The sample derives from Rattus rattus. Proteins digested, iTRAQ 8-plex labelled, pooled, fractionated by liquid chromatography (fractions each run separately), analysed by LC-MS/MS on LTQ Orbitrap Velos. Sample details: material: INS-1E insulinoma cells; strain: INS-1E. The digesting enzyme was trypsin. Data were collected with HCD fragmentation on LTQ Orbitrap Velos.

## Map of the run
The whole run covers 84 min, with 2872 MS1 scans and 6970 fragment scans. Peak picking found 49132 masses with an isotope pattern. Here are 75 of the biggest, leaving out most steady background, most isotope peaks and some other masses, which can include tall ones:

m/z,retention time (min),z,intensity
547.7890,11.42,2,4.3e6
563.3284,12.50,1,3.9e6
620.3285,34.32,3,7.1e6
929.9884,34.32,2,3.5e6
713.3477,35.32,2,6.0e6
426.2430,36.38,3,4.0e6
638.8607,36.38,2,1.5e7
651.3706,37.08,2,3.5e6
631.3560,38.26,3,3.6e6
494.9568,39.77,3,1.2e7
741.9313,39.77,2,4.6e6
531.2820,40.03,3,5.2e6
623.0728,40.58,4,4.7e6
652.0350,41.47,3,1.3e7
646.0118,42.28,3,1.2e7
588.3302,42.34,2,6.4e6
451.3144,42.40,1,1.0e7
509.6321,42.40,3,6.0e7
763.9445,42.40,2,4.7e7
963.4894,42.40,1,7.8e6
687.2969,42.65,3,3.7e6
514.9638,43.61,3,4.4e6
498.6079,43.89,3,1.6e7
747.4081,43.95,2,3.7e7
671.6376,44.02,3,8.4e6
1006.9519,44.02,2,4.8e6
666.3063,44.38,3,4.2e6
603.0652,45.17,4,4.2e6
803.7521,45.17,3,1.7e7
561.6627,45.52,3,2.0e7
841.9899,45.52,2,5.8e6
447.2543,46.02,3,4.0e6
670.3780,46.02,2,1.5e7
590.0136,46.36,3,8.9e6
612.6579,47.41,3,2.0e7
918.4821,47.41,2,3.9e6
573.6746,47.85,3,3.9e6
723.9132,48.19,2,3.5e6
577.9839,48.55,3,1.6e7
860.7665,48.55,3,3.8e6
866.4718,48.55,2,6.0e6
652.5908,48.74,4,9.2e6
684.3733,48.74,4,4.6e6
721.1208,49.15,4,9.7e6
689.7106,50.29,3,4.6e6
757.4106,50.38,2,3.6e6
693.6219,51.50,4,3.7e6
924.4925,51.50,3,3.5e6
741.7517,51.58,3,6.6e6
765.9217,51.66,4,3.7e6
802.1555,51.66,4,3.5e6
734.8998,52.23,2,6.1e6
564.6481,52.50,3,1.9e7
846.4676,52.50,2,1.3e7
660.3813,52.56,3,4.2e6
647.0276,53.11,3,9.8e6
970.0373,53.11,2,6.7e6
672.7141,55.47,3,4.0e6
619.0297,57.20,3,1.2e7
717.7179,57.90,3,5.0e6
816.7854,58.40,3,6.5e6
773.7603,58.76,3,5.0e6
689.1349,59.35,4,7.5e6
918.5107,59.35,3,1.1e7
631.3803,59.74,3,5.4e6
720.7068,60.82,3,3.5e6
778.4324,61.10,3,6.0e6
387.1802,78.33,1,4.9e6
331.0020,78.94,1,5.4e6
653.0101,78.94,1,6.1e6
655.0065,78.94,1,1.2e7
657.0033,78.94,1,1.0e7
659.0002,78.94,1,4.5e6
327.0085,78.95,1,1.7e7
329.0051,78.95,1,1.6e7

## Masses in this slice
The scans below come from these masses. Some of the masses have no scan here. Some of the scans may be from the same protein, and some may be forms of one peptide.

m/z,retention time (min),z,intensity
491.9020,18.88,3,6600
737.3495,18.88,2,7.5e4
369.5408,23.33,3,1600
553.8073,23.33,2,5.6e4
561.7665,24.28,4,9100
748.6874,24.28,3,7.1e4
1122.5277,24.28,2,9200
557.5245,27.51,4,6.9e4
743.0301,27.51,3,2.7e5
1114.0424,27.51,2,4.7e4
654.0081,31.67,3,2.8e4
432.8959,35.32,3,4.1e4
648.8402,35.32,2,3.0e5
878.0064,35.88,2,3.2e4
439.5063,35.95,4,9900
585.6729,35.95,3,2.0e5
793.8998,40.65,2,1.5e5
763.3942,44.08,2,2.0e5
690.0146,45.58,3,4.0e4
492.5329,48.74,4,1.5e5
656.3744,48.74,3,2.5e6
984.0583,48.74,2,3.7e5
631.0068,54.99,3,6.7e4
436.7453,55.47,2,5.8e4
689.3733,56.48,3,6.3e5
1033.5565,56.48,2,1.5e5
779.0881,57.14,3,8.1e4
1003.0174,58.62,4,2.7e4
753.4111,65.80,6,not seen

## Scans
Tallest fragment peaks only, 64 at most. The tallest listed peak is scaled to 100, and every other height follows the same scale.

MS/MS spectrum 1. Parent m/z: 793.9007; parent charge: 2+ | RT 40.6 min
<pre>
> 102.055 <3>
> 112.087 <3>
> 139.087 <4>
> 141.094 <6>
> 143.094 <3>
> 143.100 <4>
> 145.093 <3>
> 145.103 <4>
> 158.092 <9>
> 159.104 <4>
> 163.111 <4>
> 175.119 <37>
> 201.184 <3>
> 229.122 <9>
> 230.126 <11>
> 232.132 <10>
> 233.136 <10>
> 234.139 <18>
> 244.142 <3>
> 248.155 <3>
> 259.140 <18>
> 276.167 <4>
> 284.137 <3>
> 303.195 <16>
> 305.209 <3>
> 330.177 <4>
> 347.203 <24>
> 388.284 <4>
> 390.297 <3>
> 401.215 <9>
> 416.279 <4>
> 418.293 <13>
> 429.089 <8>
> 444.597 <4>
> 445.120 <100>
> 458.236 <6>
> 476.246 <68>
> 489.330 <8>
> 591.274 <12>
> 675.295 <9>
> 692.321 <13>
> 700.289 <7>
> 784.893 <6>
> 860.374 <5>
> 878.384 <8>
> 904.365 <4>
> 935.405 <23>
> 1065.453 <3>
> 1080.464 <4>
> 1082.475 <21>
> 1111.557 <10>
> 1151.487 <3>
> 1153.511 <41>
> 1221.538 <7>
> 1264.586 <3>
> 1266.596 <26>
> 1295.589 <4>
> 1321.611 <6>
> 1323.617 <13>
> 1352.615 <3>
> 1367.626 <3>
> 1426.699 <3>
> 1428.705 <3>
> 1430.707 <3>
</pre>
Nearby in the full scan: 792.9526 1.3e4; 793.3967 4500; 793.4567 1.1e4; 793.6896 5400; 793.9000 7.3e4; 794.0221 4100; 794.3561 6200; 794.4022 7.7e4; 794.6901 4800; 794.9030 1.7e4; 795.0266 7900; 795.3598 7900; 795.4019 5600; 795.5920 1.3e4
Assignments: none
Sequence: unidentified

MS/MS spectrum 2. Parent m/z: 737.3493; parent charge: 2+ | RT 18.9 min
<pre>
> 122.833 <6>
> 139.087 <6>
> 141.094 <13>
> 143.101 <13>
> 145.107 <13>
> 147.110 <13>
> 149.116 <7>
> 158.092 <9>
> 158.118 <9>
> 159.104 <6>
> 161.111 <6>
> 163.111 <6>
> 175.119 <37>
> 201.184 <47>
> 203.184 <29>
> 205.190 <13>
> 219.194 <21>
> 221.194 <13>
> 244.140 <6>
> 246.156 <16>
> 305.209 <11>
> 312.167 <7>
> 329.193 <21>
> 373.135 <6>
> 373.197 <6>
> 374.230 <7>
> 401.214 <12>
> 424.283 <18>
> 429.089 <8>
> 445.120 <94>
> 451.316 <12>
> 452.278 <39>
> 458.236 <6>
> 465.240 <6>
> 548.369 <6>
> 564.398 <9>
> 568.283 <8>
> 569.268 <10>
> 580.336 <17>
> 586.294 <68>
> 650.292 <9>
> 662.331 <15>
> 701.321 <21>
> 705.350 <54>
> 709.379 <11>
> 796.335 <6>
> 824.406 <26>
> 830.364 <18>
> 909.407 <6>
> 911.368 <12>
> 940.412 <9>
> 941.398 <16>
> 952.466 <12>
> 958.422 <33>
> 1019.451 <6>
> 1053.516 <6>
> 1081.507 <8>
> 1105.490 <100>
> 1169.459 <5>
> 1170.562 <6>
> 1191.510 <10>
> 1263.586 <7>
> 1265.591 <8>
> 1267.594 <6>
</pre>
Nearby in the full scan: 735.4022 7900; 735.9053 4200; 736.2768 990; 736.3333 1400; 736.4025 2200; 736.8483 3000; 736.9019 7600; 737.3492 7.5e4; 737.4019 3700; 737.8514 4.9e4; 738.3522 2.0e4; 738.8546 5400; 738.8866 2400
Assignments:
175.119,y1 +R
246.156,y2 +A
650.292,y5 +QEM[Oxidation]
452.278,b1 +[iTRAQ8plex]-F
580.336,b2 +Q
709.379,b3 +E
824.406,b4 +D
952.466,b5 +Q
1081.507,b6 +E
158.092,y1-17
329.193,y3-64
458.236,y4-64
586.294,y5-64
701.321,y6-64
830.364,y7-64
958.422,y8-64
424.283,a1
1053.516,a6
705.350,p-64^2
305.209,cleaved tag
Sequence: [iTRAQ8plex]-FQEDQEM[Oxidation]AR
Est. probability: 0.99

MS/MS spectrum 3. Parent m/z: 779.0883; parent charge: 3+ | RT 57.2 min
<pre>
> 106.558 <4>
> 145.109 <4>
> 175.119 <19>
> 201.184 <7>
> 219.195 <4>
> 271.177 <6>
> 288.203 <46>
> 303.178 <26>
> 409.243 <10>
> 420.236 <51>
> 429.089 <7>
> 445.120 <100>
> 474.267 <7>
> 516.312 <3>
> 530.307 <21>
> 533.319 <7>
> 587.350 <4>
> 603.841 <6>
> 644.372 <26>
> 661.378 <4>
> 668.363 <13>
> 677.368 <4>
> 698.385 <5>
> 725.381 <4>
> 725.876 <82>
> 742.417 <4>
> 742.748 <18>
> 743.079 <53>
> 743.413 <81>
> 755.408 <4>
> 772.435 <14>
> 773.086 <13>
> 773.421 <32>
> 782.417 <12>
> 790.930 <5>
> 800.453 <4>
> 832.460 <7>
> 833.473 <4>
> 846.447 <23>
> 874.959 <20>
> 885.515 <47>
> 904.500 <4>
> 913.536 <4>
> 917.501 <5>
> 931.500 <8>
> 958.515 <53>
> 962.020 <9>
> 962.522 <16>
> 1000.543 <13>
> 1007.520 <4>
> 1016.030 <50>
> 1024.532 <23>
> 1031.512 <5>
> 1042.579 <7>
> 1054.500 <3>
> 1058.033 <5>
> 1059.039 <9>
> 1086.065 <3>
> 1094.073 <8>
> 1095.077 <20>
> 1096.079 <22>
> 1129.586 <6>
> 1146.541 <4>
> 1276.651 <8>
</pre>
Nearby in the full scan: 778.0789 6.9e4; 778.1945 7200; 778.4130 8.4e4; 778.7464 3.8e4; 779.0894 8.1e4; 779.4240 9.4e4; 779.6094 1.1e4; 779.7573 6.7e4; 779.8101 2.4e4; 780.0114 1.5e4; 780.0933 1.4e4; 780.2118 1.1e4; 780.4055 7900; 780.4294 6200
Assignments:
175.119,y1 +R
288.203,y2 +L
474.267,y4 +GE
587.350,y5 +L
644.372,y6 +G
772.435,y7 +Q
885.515,y8 +L
1000.543,y9 +D
1129.586,y10 +E
1276.651,y11 +F
958.515,y16^2
420.236,b1 +[iTRAQ8plex]-D
533.319,b2 +L
661.378,b3 +Q
409.243,b4^2 +R
530.307,b6^2 +LE
603.841,b7^2 +F
668.363,b8^2 +E
725.876,b9^2 +D
782.417,b10^2 +L
846.447,b11^2 +Q
874.959,b12^2 +G
931.500,b13^2 +L
1024.532,b15^2 +GE
271.177,y2-17
755.408,y7-17
800.453,b4-17
913.536,b5-17
1042.579,b6-17
773.086,p-18^3
773.421,p-17^3
Sequence: [iTRAQ8plex]-DLQRLEFEDLQGLGELR
Est. probability: 0.99

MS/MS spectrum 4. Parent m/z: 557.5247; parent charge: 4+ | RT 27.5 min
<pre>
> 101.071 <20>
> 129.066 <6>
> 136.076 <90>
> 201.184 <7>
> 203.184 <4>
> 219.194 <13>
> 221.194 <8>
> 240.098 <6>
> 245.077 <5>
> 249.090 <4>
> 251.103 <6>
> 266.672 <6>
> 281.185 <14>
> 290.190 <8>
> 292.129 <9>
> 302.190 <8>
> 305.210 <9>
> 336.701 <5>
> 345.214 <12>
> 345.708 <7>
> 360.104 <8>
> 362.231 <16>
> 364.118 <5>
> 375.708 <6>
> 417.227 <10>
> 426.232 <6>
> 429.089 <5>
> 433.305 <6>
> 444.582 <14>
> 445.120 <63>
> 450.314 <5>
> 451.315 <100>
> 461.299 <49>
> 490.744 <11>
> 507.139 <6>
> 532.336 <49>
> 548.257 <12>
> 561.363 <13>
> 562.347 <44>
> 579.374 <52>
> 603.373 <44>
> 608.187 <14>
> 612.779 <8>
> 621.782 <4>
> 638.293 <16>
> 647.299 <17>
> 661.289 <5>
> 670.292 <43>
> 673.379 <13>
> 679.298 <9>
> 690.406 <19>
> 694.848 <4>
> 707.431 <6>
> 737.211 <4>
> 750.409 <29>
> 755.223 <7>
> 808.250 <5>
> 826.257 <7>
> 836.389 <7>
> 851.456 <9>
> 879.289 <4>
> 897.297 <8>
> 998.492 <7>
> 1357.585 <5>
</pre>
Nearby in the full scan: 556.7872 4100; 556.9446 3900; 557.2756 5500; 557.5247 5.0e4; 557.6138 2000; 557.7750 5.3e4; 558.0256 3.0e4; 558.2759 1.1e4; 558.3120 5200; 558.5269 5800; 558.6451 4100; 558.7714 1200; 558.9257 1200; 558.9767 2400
Assignments:
451.315,y1 +K[iTRAQ8plex]
579.374,y2 +Q
290.190,y2^2
707.431,y3 +Q
362.231,b1 +[iTRAQ8plex]-G
461.299,b2 +V
532.336,b3 +A
603.373,b4 +A
750.409,b5 +M[Oxidation]
851.456,b6 +T
998.492,b7 +M[Oxidation]
1357.585,b10 +DED
561.363,y2-18
562.347,y2-17
690.406,y3-17
345.708,y3-17^2
433.305,a2
245.077,int DE
249.090,int M[Oxidation]T
292.129,int YQ
360.104,int DED
364.118,int TM[Oxidation]D
507.139,int M[Oxidation]DED
101.071,immonium Q
136.076,immonium Y
305.210,cleaved tag
Sequence: [iTRAQ8plex]-GVAAM[Oxidation]TM[Oxidation]DEDYQQK[iTRAQ8plex]
Est. probability: 0.99

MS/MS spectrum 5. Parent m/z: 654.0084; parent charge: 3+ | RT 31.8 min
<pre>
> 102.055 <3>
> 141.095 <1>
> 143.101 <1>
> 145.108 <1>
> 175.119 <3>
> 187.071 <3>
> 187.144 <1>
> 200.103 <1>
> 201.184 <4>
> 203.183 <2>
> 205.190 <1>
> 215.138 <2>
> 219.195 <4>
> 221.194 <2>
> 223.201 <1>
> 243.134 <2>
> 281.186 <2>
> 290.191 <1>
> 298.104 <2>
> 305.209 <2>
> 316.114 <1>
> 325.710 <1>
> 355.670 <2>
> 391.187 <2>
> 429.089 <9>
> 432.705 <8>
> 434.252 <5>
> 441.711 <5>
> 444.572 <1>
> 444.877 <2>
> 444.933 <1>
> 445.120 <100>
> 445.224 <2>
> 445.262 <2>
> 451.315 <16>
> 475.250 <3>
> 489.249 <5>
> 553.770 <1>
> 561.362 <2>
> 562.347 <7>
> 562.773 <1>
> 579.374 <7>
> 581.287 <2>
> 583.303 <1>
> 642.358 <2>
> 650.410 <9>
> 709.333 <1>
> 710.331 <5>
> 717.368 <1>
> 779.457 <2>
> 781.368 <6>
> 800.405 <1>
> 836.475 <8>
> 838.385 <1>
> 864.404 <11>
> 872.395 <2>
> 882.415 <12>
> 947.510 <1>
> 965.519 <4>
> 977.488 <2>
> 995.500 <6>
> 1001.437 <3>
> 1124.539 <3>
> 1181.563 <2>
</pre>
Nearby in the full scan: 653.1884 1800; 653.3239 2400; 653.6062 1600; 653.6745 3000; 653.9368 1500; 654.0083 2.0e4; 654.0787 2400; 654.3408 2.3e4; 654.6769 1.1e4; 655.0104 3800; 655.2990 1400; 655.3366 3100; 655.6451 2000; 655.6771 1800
Assignments:
451.315,y1 +K[iTRAQ8plex]
579.374,y2 +Q
290.191,y2^2
650.410,y3 +A
325.710,y3^2
779.457,y4 +E
836.475,y5 +G
965.519,y6 +E
434.252,b1 +[iTRAQ8plex]-E
581.287,b2 +M[Oxidation]
710.331,b3 +E
781.368,b4 +A
882.415,b5 +T
995.500,b6 +I
1124.539,b7 +E
1181.563,b8 +G
561.362,y2-18
562.347,y2-17
947.510,y6-18
717.368,b4-64
864.404,b5-18
977.488,b6-18
298.104,int EGE-18
316.114,int EGE
102.055,immonium E
305.209,cleaved tag
Sequence: [iTRAQ8plex]-EM[Oxidation]EATIEGEAQK[iTRAQ8plex]
Est. probability: 0.99

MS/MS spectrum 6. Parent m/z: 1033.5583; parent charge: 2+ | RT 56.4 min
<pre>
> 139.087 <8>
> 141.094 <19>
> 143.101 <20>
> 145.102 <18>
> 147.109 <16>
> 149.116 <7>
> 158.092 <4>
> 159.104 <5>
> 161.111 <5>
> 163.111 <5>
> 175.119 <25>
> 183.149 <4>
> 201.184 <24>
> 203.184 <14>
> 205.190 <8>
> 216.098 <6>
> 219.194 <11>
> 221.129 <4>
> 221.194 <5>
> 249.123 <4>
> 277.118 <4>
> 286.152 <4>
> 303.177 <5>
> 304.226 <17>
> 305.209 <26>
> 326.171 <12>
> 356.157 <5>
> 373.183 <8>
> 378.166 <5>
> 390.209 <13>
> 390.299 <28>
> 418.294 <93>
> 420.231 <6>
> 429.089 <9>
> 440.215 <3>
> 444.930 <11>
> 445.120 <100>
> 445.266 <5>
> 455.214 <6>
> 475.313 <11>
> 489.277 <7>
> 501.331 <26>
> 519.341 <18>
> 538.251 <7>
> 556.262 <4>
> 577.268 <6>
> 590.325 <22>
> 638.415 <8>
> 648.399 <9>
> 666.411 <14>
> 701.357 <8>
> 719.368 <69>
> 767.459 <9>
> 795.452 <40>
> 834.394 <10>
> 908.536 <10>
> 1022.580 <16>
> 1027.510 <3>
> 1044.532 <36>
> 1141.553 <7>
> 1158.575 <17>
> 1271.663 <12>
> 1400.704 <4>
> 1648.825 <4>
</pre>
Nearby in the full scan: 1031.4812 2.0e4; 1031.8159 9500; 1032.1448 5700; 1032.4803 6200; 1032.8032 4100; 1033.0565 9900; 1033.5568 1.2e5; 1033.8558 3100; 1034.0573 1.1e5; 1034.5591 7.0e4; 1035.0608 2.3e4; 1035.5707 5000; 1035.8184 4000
Assignments:
175.119,y1 +R
303.177,y2 +Q
390.209,y3 +S
489.277,y4 +V
590.325,y5 +T
719.368,y6 +E
834.394,y7 +D
1044.532,y9 +PL
1158.575,y10 +N
1271.663,y11 +I
1400.704,y12 +E
1648.825,y14 +TF
418.294,b1 +[iTRAQ8plex]-I
519.341,b2 +T
666.411,b3 +F
795.452,b4 +E
908.536,b5 +I
1022.580,b6 +N
158.092,y1-17
286.152,y2-17
373.183,y3-17
701.357,y6-18
1027.510,y9-17
1141.553,y10-17
501.331,b2-18
648.399,b3-18
390.299,a1
638.415,a3
767.459,a4
216.098,int SQ
221.129,int TF-28
249.123,int TF
277.118,int FE
326.171,int PLD
378.166,int TFE
440.215,int NPLD
455.214,int PLDE
556.262,int PLDET
305.209,cleaved tag
Sequence: [iTRAQ8plex]-ITFEINPLDETVSQR
Est. probability: 0.99

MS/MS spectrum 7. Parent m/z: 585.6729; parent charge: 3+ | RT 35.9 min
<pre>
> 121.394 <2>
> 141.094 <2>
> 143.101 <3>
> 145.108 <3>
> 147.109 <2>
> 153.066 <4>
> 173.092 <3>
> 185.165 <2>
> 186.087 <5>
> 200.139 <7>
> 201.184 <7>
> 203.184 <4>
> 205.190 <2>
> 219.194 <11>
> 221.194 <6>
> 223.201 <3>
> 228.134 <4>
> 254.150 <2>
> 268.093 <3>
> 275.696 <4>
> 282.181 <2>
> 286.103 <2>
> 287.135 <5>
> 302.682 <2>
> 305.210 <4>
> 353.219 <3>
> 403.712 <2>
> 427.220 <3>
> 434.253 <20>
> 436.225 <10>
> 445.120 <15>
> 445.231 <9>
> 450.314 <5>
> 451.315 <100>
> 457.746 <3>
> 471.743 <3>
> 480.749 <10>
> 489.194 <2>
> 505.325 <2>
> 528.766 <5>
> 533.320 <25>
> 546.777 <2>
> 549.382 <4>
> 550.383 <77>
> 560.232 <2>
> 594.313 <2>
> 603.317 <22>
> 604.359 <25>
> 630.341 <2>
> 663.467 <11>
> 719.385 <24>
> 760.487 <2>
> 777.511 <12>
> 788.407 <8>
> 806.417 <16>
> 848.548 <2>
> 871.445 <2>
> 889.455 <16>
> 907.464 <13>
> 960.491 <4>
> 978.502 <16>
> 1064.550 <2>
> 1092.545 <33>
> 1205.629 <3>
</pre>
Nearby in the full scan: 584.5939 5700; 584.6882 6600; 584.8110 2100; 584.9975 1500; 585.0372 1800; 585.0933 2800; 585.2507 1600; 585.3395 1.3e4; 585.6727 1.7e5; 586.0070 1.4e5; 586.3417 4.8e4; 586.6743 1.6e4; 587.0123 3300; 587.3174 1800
Assignments:
451.315,y1 +K[iTRAQ8plex]
550.383,y2 +V
275.696,y2^2
663.467,y3 +L
777.511,y4 +N
848.548,y5 +A
434.253,b1 +[iTRAQ8plex]-E
533.320,b2 +V
604.359,b3 +A
719.385,b4 +N[Deamidated]
806.417,b5 +S
907.464,b6 +T
978.502,b7 +A
1092.545,b8 +N
1205.629,b9 +L
760.487,y4-17
788.407,b5-18
889.455,b6-18
960.491,b7-18
505.325,a2
1064.550,a8
173.092,int TA
186.087,int AN
200.139,int NL-28
228.134,int NL
287.135,int TAN
305.210,cleaved tag
Sequence: [iTRAQ8plex]-EVAN[Deamidated]STANLVK[iTRAQ8plex]
Est. probability: 0.99

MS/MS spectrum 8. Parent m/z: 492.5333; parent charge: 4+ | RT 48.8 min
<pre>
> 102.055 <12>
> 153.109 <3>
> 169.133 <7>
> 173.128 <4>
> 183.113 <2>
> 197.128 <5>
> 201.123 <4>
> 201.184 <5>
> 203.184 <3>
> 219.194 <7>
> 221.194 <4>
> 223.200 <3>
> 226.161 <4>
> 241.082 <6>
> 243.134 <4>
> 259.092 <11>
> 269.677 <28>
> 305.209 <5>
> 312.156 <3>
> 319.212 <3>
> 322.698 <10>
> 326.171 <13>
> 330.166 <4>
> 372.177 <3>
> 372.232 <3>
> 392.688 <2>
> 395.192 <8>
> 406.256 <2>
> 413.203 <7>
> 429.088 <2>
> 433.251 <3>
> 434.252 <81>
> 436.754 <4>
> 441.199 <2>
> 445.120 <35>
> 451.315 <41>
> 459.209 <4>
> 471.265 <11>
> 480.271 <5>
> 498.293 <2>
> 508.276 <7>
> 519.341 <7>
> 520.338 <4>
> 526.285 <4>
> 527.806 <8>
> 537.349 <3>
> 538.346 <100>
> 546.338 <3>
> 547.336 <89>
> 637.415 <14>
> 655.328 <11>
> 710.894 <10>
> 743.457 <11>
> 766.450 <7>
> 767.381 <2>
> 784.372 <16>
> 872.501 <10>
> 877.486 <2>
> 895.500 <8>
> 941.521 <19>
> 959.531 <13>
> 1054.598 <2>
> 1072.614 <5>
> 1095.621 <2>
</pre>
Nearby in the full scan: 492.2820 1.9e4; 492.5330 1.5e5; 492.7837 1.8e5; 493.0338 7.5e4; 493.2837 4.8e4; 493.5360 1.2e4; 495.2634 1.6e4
Assignments:
451.315,y1 +K[iTRAQ8plex]
226.161,y1^2
538.346,y2 +S
269.677,y2^2
637.415,y3 +V
319.212,y3^2
766.450,y4 +E
895.500,y5 +E
1095.621,y7 +SI
710.894,y10^2 +PVE
434.252,b1 +[iTRAQ8plex]-E
547.336,b2 +I
743.457,b4 +PV
872.501,b5 +E
959.531,b6 +S
1072.614,b7 +I
520.338,y2-18
877.486,y5-18
941.521,b6-18
1054.598,b7-18
406.256,a1
519.341,a2
169.133,int PV-28
173.128,int SI-28
183.113,int SI-18
197.128,int PV
201.123,int SI
241.082,int EE-18
243.134,int IE
259.092,int EE
312.156,int ESI-18
326.171,int PVE
330.166,int ESI
372.177,int IEE
413.203,int PVES
459.209,int ESIE
526.285,int PVESI
655.328,int PVESIE
102.055,immonium E
305.209,cleaved tag
Sequence: [iTRAQ8plex]-EIPVESIEEVSK[iTRAQ8plex]
Est. probability: 0.99

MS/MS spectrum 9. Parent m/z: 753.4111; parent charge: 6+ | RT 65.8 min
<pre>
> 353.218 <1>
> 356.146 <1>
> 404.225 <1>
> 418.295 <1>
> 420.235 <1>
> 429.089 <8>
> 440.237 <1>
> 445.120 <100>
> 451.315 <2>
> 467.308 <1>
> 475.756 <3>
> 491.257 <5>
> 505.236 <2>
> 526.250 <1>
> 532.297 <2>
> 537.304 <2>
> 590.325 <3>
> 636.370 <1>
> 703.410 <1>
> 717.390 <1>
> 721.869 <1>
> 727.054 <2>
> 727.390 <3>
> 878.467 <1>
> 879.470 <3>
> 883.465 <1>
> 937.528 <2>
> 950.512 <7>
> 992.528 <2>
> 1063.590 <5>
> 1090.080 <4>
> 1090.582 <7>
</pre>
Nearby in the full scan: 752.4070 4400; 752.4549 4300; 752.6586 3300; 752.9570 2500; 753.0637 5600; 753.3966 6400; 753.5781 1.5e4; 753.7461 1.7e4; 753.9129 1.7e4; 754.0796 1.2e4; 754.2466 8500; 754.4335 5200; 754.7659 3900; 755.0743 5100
Assignments: none
Sequence: unknown

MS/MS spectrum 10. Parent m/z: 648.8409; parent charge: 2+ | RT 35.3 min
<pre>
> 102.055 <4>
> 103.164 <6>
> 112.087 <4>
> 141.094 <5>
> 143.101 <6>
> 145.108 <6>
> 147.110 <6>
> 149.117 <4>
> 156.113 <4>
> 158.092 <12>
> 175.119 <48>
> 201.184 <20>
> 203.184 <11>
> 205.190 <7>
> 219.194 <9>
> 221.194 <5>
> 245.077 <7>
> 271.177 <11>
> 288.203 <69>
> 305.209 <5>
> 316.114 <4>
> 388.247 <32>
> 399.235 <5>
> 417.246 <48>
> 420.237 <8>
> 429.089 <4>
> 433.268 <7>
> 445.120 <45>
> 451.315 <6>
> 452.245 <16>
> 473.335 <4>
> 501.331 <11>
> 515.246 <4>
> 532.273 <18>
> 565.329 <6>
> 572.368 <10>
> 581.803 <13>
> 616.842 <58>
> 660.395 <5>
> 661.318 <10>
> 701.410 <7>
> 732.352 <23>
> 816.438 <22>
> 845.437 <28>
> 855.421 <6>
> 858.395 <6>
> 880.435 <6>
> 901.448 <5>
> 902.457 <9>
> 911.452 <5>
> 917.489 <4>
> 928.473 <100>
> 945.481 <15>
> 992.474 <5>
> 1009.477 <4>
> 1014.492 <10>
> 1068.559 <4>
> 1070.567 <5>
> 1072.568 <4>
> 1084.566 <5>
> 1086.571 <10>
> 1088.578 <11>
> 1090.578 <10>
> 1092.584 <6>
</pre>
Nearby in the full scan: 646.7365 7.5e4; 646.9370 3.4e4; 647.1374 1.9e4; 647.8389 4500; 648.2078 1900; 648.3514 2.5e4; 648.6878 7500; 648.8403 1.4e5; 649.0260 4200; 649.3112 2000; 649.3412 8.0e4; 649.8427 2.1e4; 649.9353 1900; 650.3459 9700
Assignments:
175.119,y1 +R
288.203,y2 +L
417.246,y3 +E
532.273,y4 +D
661.318,y5 +E
732.352,y6 +A
845.437,y7 +L
452.245,b1 +[iTRAQ8plex]-M[Oxidation]
565.329,b2 +L
880.435,b5 +AED
1009.477,b6 +E
158.092,y1-17
271.177,y2-17
399.235,y3-18
515.246,y4-17
501.331,b2-64
572.368,b3-64
701.410,b4-64
816.438,b5-64
945.481,b6-64
616.842,p-64^2
316.114,int AED
102.055,immonium E
112.087,immonium R-17
305.209,cleaved tag
Sequence: [iTRAQ8plex]-M[Oxidation]LAEDELR
Est. probability: 0.99

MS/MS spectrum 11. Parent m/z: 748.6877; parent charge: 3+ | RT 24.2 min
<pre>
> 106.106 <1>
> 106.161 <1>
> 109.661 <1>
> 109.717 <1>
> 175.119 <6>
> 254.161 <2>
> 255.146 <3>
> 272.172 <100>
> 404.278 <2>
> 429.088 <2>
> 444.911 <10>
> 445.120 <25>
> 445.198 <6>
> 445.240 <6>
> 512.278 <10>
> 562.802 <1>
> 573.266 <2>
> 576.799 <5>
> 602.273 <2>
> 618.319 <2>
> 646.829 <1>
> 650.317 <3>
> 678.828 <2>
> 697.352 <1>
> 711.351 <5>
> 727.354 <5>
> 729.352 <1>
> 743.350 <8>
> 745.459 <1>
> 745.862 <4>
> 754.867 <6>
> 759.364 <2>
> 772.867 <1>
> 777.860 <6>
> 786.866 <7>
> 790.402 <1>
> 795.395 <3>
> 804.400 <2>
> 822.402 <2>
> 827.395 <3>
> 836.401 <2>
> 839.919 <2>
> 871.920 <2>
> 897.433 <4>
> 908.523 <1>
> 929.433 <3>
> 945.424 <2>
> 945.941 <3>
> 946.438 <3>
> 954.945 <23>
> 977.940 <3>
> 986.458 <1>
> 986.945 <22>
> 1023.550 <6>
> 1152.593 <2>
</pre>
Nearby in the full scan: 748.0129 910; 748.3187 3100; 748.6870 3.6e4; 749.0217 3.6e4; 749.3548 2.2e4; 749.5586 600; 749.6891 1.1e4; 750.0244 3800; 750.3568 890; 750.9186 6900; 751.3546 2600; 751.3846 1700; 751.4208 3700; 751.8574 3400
Assignments:
175.119,y1 +R
272.172,y2 +P
573.266,y5 +ADD
759.364,y7 +SV
945.424,y9 +GE
404.278,b1 +[iTRAQ8plex]-V
745.459,b4 +RGQ
908.523,b5 +Y
1023.550,b6 +D
512.278,b6^2
1152.593,b7 +E
576.799,b7^2
650.317,b8^2 +M[Oxidation]
678.828,b9^2 +G
743.350,b10^2 +E
786.866,b11^2 +S
836.401,b12^2 +V
871.920,b13^2 +A
929.433,b14^2 +D
986.945,b15^2 +D
254.161,y2-18
255.146,y2-17
777.860,b11-18^2
827.395,b12-18^2
977.940,b15-18^2
727.354,p-64^3
Sequence: [iTRAQ8plex]-VRGQYDEM[Oxidation]GESVADDPR
Est. probability: 0.99

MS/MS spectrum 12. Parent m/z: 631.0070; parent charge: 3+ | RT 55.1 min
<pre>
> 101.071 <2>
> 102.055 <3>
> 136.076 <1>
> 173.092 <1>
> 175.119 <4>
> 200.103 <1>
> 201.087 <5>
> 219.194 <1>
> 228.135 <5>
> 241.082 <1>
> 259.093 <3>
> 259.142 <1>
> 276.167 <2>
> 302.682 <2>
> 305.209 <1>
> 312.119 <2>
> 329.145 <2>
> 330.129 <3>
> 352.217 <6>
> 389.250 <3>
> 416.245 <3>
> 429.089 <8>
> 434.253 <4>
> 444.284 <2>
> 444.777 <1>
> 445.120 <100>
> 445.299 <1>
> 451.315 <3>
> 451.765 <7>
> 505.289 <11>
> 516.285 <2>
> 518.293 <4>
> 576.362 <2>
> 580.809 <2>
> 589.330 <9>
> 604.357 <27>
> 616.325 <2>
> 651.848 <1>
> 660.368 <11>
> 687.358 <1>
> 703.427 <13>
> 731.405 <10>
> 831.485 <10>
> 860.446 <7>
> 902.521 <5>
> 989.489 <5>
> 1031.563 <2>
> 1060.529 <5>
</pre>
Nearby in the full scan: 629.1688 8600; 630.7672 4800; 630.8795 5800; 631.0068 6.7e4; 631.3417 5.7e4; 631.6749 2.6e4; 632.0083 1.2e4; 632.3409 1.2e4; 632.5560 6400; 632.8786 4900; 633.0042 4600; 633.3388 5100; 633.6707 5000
Assignments:
175.119,y1 +R
276.167,y2 +T
389.250,y3 +I
518.293,y4 +E
589.330,y5 +A
660.368,y6 +A
731.405,y7 +A
860.446,y8 +E
989.489,y9 +E
1060.529,y10 +A
434.253,b1 +[iTRAQ8plex]-E
505.289,b2 +A
604.357,b3 +V
703.427,b4 +V
831.485,b5 +Q
902.521,b6 +A
1031.563,b7 +E
259.142,y2-17
576.362,a3
173.092,int AE-28
200.103,int QA
201.087,int AE
228.135,int VQ
241.082,int EE-18
259.093,int EE
312.119,int AEE-18
329.145,int QAE
330.129,int AEE
101.071,immonium Q
102.055,immonium E
305.209,cleaved tag
Sequence: [iTRAQ8plex]-EAVVQAEEAAAEITR
Est. probability: 0.99

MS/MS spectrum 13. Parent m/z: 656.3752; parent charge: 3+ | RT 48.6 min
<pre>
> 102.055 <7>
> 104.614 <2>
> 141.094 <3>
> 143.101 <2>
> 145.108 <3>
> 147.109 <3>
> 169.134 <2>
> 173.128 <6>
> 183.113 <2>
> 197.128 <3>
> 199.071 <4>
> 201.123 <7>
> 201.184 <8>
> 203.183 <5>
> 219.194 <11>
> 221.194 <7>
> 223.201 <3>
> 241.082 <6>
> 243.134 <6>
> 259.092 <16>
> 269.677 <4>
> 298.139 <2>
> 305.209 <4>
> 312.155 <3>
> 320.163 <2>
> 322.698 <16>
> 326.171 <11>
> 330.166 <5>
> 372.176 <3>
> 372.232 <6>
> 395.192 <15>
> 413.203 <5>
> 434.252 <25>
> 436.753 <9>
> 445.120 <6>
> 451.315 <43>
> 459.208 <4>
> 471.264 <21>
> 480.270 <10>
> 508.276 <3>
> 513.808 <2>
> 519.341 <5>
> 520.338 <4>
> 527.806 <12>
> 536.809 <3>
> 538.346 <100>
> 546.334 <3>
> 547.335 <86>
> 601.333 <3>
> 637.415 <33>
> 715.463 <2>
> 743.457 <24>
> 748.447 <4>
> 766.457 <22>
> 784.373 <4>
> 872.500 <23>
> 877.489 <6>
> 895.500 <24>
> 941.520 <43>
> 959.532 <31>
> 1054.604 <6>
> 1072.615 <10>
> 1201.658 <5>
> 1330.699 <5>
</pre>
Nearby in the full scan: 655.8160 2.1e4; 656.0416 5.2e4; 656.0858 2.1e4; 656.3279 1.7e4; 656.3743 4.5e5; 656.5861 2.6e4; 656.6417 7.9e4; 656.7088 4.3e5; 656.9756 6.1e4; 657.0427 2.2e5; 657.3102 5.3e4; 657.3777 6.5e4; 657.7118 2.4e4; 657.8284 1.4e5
Same neutral mass as scan 8, at another charge and at about the same time. Recurring here: scan 8's b6, b7, y1, y2, y2^2, y3, y4 and y5.
Assignments:
451.315,y1 +K[iTRAQ8plex]
538.346,y2 +S
269.677,y2^2
637.415,y3 +V
766.457,y4 +E
895.500,y5 +E
434.252,b1 +[iTRAQ8plex]-E
547.335,b2 +I
743.457,b4 +PV
872.500,b5 +E
959.532,b6 +S
1072.615,b7 +I
1201.658,b8 +E
1330.699,b9 +E
520.338,y2-18
748.447,y4-18
877.489,y5-18
941.520,b6-18
1054.604,b7-18
519.341,a2
715.463,a4
169.134,int PV-28
173.128,int SI-28
183.113,int SI-18
197.128,int PV
201.123,int SI
241.082,int EE-18
243.134,int IE
259.092,int EE
312.155,int ESI-18
326.171,int PVE
330.166,int ESI
372.176,int IEE
413.203,int PVES
459.208,int ESIE
102.055,immonium E
305.209,cleaved tag
Sequence: [iTRAQ8plex]-EIPVESIEEVSK[iTRAQ8plex]
Est. probability: 0.99

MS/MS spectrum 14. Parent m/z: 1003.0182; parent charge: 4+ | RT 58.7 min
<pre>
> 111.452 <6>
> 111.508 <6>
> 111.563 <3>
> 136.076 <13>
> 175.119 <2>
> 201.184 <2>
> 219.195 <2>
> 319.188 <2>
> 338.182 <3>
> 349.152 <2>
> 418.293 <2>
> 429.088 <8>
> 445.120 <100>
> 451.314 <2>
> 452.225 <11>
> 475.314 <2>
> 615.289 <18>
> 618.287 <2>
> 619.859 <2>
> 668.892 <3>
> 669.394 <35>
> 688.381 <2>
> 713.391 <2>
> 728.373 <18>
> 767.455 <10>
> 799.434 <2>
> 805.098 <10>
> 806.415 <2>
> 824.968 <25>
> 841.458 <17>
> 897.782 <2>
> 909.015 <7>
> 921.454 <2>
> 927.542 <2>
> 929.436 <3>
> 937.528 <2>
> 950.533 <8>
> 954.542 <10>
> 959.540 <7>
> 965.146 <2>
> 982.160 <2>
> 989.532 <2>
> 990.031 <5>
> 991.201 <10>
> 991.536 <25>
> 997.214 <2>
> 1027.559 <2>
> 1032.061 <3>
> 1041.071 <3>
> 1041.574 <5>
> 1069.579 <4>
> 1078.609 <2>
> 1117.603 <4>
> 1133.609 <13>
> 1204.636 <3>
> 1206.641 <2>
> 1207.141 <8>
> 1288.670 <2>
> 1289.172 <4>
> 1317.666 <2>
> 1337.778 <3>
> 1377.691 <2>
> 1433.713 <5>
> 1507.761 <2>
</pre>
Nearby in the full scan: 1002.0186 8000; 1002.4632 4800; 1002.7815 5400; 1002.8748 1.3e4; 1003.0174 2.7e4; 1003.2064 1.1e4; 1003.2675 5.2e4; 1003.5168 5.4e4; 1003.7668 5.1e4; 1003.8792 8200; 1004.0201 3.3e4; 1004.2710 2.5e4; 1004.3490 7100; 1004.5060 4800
Assignments:
175.119,y1 +R
338.182,y2 +Y
452.225,y3 +N
615.289,y4 +Y
728.373,y5 +L
841.458,y6 +I
954.542,y7 +I
1117.603,y8 +Y
1204.636,y9 +S
1433.713,y12 +GGD
418.293,b1 +[iTRAQ8plex]-I
806.415,b5
619.859,b6^2 +K[iTRAQ8plex]
1337.778,b7 +V
669.394,b7^2
767.455,b9^2 +PV
824.968,b10^2 +D
909.015,b12^2 +PA
959.540,b13^2 +T
1041.071,b14^2 +Y
1069.579,b15^2 +G
1133.609,b16^2 +Q
1207.141,b17^2 +F
1288.670,b18^2 +Y
937.528,y7-17
950.533,b13-18^2
1032.061,b14-18^2
349.152,int YGQ
618.287,int PATYGQ
136.076,immonium Y
1041.574,b14^2 iso1
1289.172,b18^2 iso1
Sequence: [iTRAQ8plex]-IEGSDK[iTRAQ8plex]VPVDPATYGQFYGGDSYIILYNYR
Est. probability: 0.99

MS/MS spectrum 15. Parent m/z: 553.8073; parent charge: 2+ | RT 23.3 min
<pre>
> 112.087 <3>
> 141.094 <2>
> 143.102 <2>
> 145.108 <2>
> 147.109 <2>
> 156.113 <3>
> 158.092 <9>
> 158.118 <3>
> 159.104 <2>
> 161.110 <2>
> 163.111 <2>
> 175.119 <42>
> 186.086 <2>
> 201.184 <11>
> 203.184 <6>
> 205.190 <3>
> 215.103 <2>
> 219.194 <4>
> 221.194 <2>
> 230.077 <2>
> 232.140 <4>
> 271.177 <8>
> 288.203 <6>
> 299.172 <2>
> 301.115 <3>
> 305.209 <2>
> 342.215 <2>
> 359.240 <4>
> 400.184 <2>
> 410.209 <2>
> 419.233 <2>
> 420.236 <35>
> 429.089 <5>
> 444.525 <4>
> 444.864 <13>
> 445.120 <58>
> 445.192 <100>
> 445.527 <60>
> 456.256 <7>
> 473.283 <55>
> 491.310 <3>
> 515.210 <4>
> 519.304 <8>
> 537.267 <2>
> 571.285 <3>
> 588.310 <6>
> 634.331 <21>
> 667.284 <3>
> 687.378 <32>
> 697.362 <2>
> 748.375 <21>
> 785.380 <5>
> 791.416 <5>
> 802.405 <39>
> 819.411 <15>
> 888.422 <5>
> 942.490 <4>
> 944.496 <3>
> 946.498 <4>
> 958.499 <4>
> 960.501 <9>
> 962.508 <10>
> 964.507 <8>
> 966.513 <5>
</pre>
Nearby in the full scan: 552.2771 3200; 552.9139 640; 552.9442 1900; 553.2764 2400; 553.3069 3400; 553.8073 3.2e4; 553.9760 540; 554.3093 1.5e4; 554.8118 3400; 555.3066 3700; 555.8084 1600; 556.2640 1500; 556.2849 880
Assignments:
175.119,y1 +R
288.203,y2 +L
359.240,y3 +A
473.283,y4 +N
588.310,y5 +D
687.378,y6 +V
420.236,b1 +[iTRAQ8plex]-D
519.304,b2 +V
634.331,b3 +D
748.375,b4 +N
819.411,b5 +A
158.092,y1-17
271.177,y2-17
342.215,y3-17
456.256,y4-17
571.285,y5-17
491.310,a2
791.416,a5
186.086,int NA
215.103,int VD
230.077,int DN
299.172,int NAL
301.115,int DNA
400.184,int VDNA
112.087,immonium R-17
305.209,cleaved tag
Sequence: [iTRAQ8plex]-DVDNALR
Est. probability: 0.99

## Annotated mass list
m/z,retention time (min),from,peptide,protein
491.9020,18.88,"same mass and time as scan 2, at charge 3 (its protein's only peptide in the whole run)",[iTRAQ8plex]-FQEDQEM[Oxidation]AR,"Similar to FKSG26 protein (Predicted), isoform CRA_b (A6IZY0) (rests on one peptide)"
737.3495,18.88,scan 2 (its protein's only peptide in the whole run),[iTRAQ8plex]-FQEDQEM[Oxidation]AR,"Similar to FKSG26 protein (Predicted), isoform CRA_b (A6IZY0) (rests on one peptide)"
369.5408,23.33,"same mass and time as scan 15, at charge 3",[iTRAQ8plex]-DVDNALR,Tln1
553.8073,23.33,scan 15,[iTRAQ8plex]-DVDNALR,Tln1
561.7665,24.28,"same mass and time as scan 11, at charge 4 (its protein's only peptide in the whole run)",[iTRAQ8plex]-VRGQYDEM[Oxidation]GESVADDPR,Pclo (rests on one peptide)
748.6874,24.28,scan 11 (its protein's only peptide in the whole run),[iTRAQ8plex]-VRGQYDEM[Oxidation]GESVADDPR,Pclo (rests on one peptide)
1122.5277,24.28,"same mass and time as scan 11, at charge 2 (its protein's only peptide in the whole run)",[iTRAQ8plex]-VRGQYDEM[Oxidation]GESVADDPR,Pclo (rests on one peptide)
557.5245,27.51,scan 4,[iTRAQ8plex]-GVAAM[Oxidation]TM[Oxidation]DEDYQQK[iTRAQ8plex],Vps13a
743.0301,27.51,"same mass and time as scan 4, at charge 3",[iTRAQ8plex]-GVAAM[Oxidation]TM[Oxidation]DEDYQQK[iTRAQ8plex],Vps13a
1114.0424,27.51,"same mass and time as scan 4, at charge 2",[iTRAQ8plex]-GVAAM[Oxidation]TM[Oxidation]DEDYQQK[iTRAQ8plex],Vps13a
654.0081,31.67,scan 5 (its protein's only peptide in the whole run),[iTRAQ8plex]-EM[Oxidation]EATIEGEAQK[iTRAQ8plex],Cobll1 (rests on one peptide)
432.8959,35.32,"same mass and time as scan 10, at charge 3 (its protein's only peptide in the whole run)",[iTRAQ8plex]-M[Oxidation]LAEDELR,Arf1 (or a close relative) (rests on one peptide)
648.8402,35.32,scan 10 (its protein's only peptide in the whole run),[iTRAQ8plex]-M[Oxidation]LAEDELR,Arf1 (or a close relative) (rests on one peptide)
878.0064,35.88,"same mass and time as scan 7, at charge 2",[iTRAQ8plex]-EVAN[Deamidated]STANLVK[iTRAQ8plex],Tln1
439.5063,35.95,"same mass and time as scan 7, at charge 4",[iTRAQ8plex]-EVAN[Deamidated]STANLVK[iTRAQ8plex],Tln1
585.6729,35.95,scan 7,[iTRAQ8plex]-EVAN[Deamidated]STANLVK[iTRAQ8plex],Tln1
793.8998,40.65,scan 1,unlabelled,-
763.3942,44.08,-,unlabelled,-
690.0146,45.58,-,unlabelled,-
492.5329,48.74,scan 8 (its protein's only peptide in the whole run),[iTRAQ8plex]-EIPVESIEEVSK[iTRAQ8plex],Oga (rests on one peptide)
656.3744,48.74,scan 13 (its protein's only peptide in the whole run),[iTRAQ8plex]-EIPVESIEEVSK[iTRAQ8plex],Oga (rests on one peptide)
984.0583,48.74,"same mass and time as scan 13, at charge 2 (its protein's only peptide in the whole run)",[iTRAQ8plex]-EIPVESIEEVSK[iTRAQ8plex],Oga (rests on one peptide)
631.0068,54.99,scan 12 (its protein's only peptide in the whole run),[iTRAQ8plex]-EAVVQAEEAAAEITR,Nop56 (rests on one peptide)
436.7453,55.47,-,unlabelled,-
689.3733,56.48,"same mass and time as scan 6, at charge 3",[iTRAQ8plex]-ITFEINPLDETVSQR,Vps13a
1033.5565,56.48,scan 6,[iTRAQ8plex]-ITFEINPLDETVSQR,Vps13a
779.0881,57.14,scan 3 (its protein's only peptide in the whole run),[iTRAQ8plex]-DLQRLEFEDLQGLGELR,Ntrk1 (rests on one peptide)
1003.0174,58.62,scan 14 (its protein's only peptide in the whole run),[iTRAQ8plex]-IEGSDK[iTRAQ8plex]VPVDPATYGQFYGGDSYIILYNYR,"GSN of Bos taurus, a contaminant (rests on one peptide)"
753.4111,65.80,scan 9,unlabelled,-

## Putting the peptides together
- Scans 4 and 6: 2 peptides of Vacuolar protein sorting 13 homolog A (Vps13a, A0A8I5ZVN0, Rattus norvegicus). These scans cover residues 565-579 and 3270-3283 of its 3456 residues.
- Scans 7 and 15: 2 peptides of Talin 1 (Tln1, G3V852, Rattus norvegicus). These scans cover residues 1257-1263 and 1580-1590 of its 2590 residues.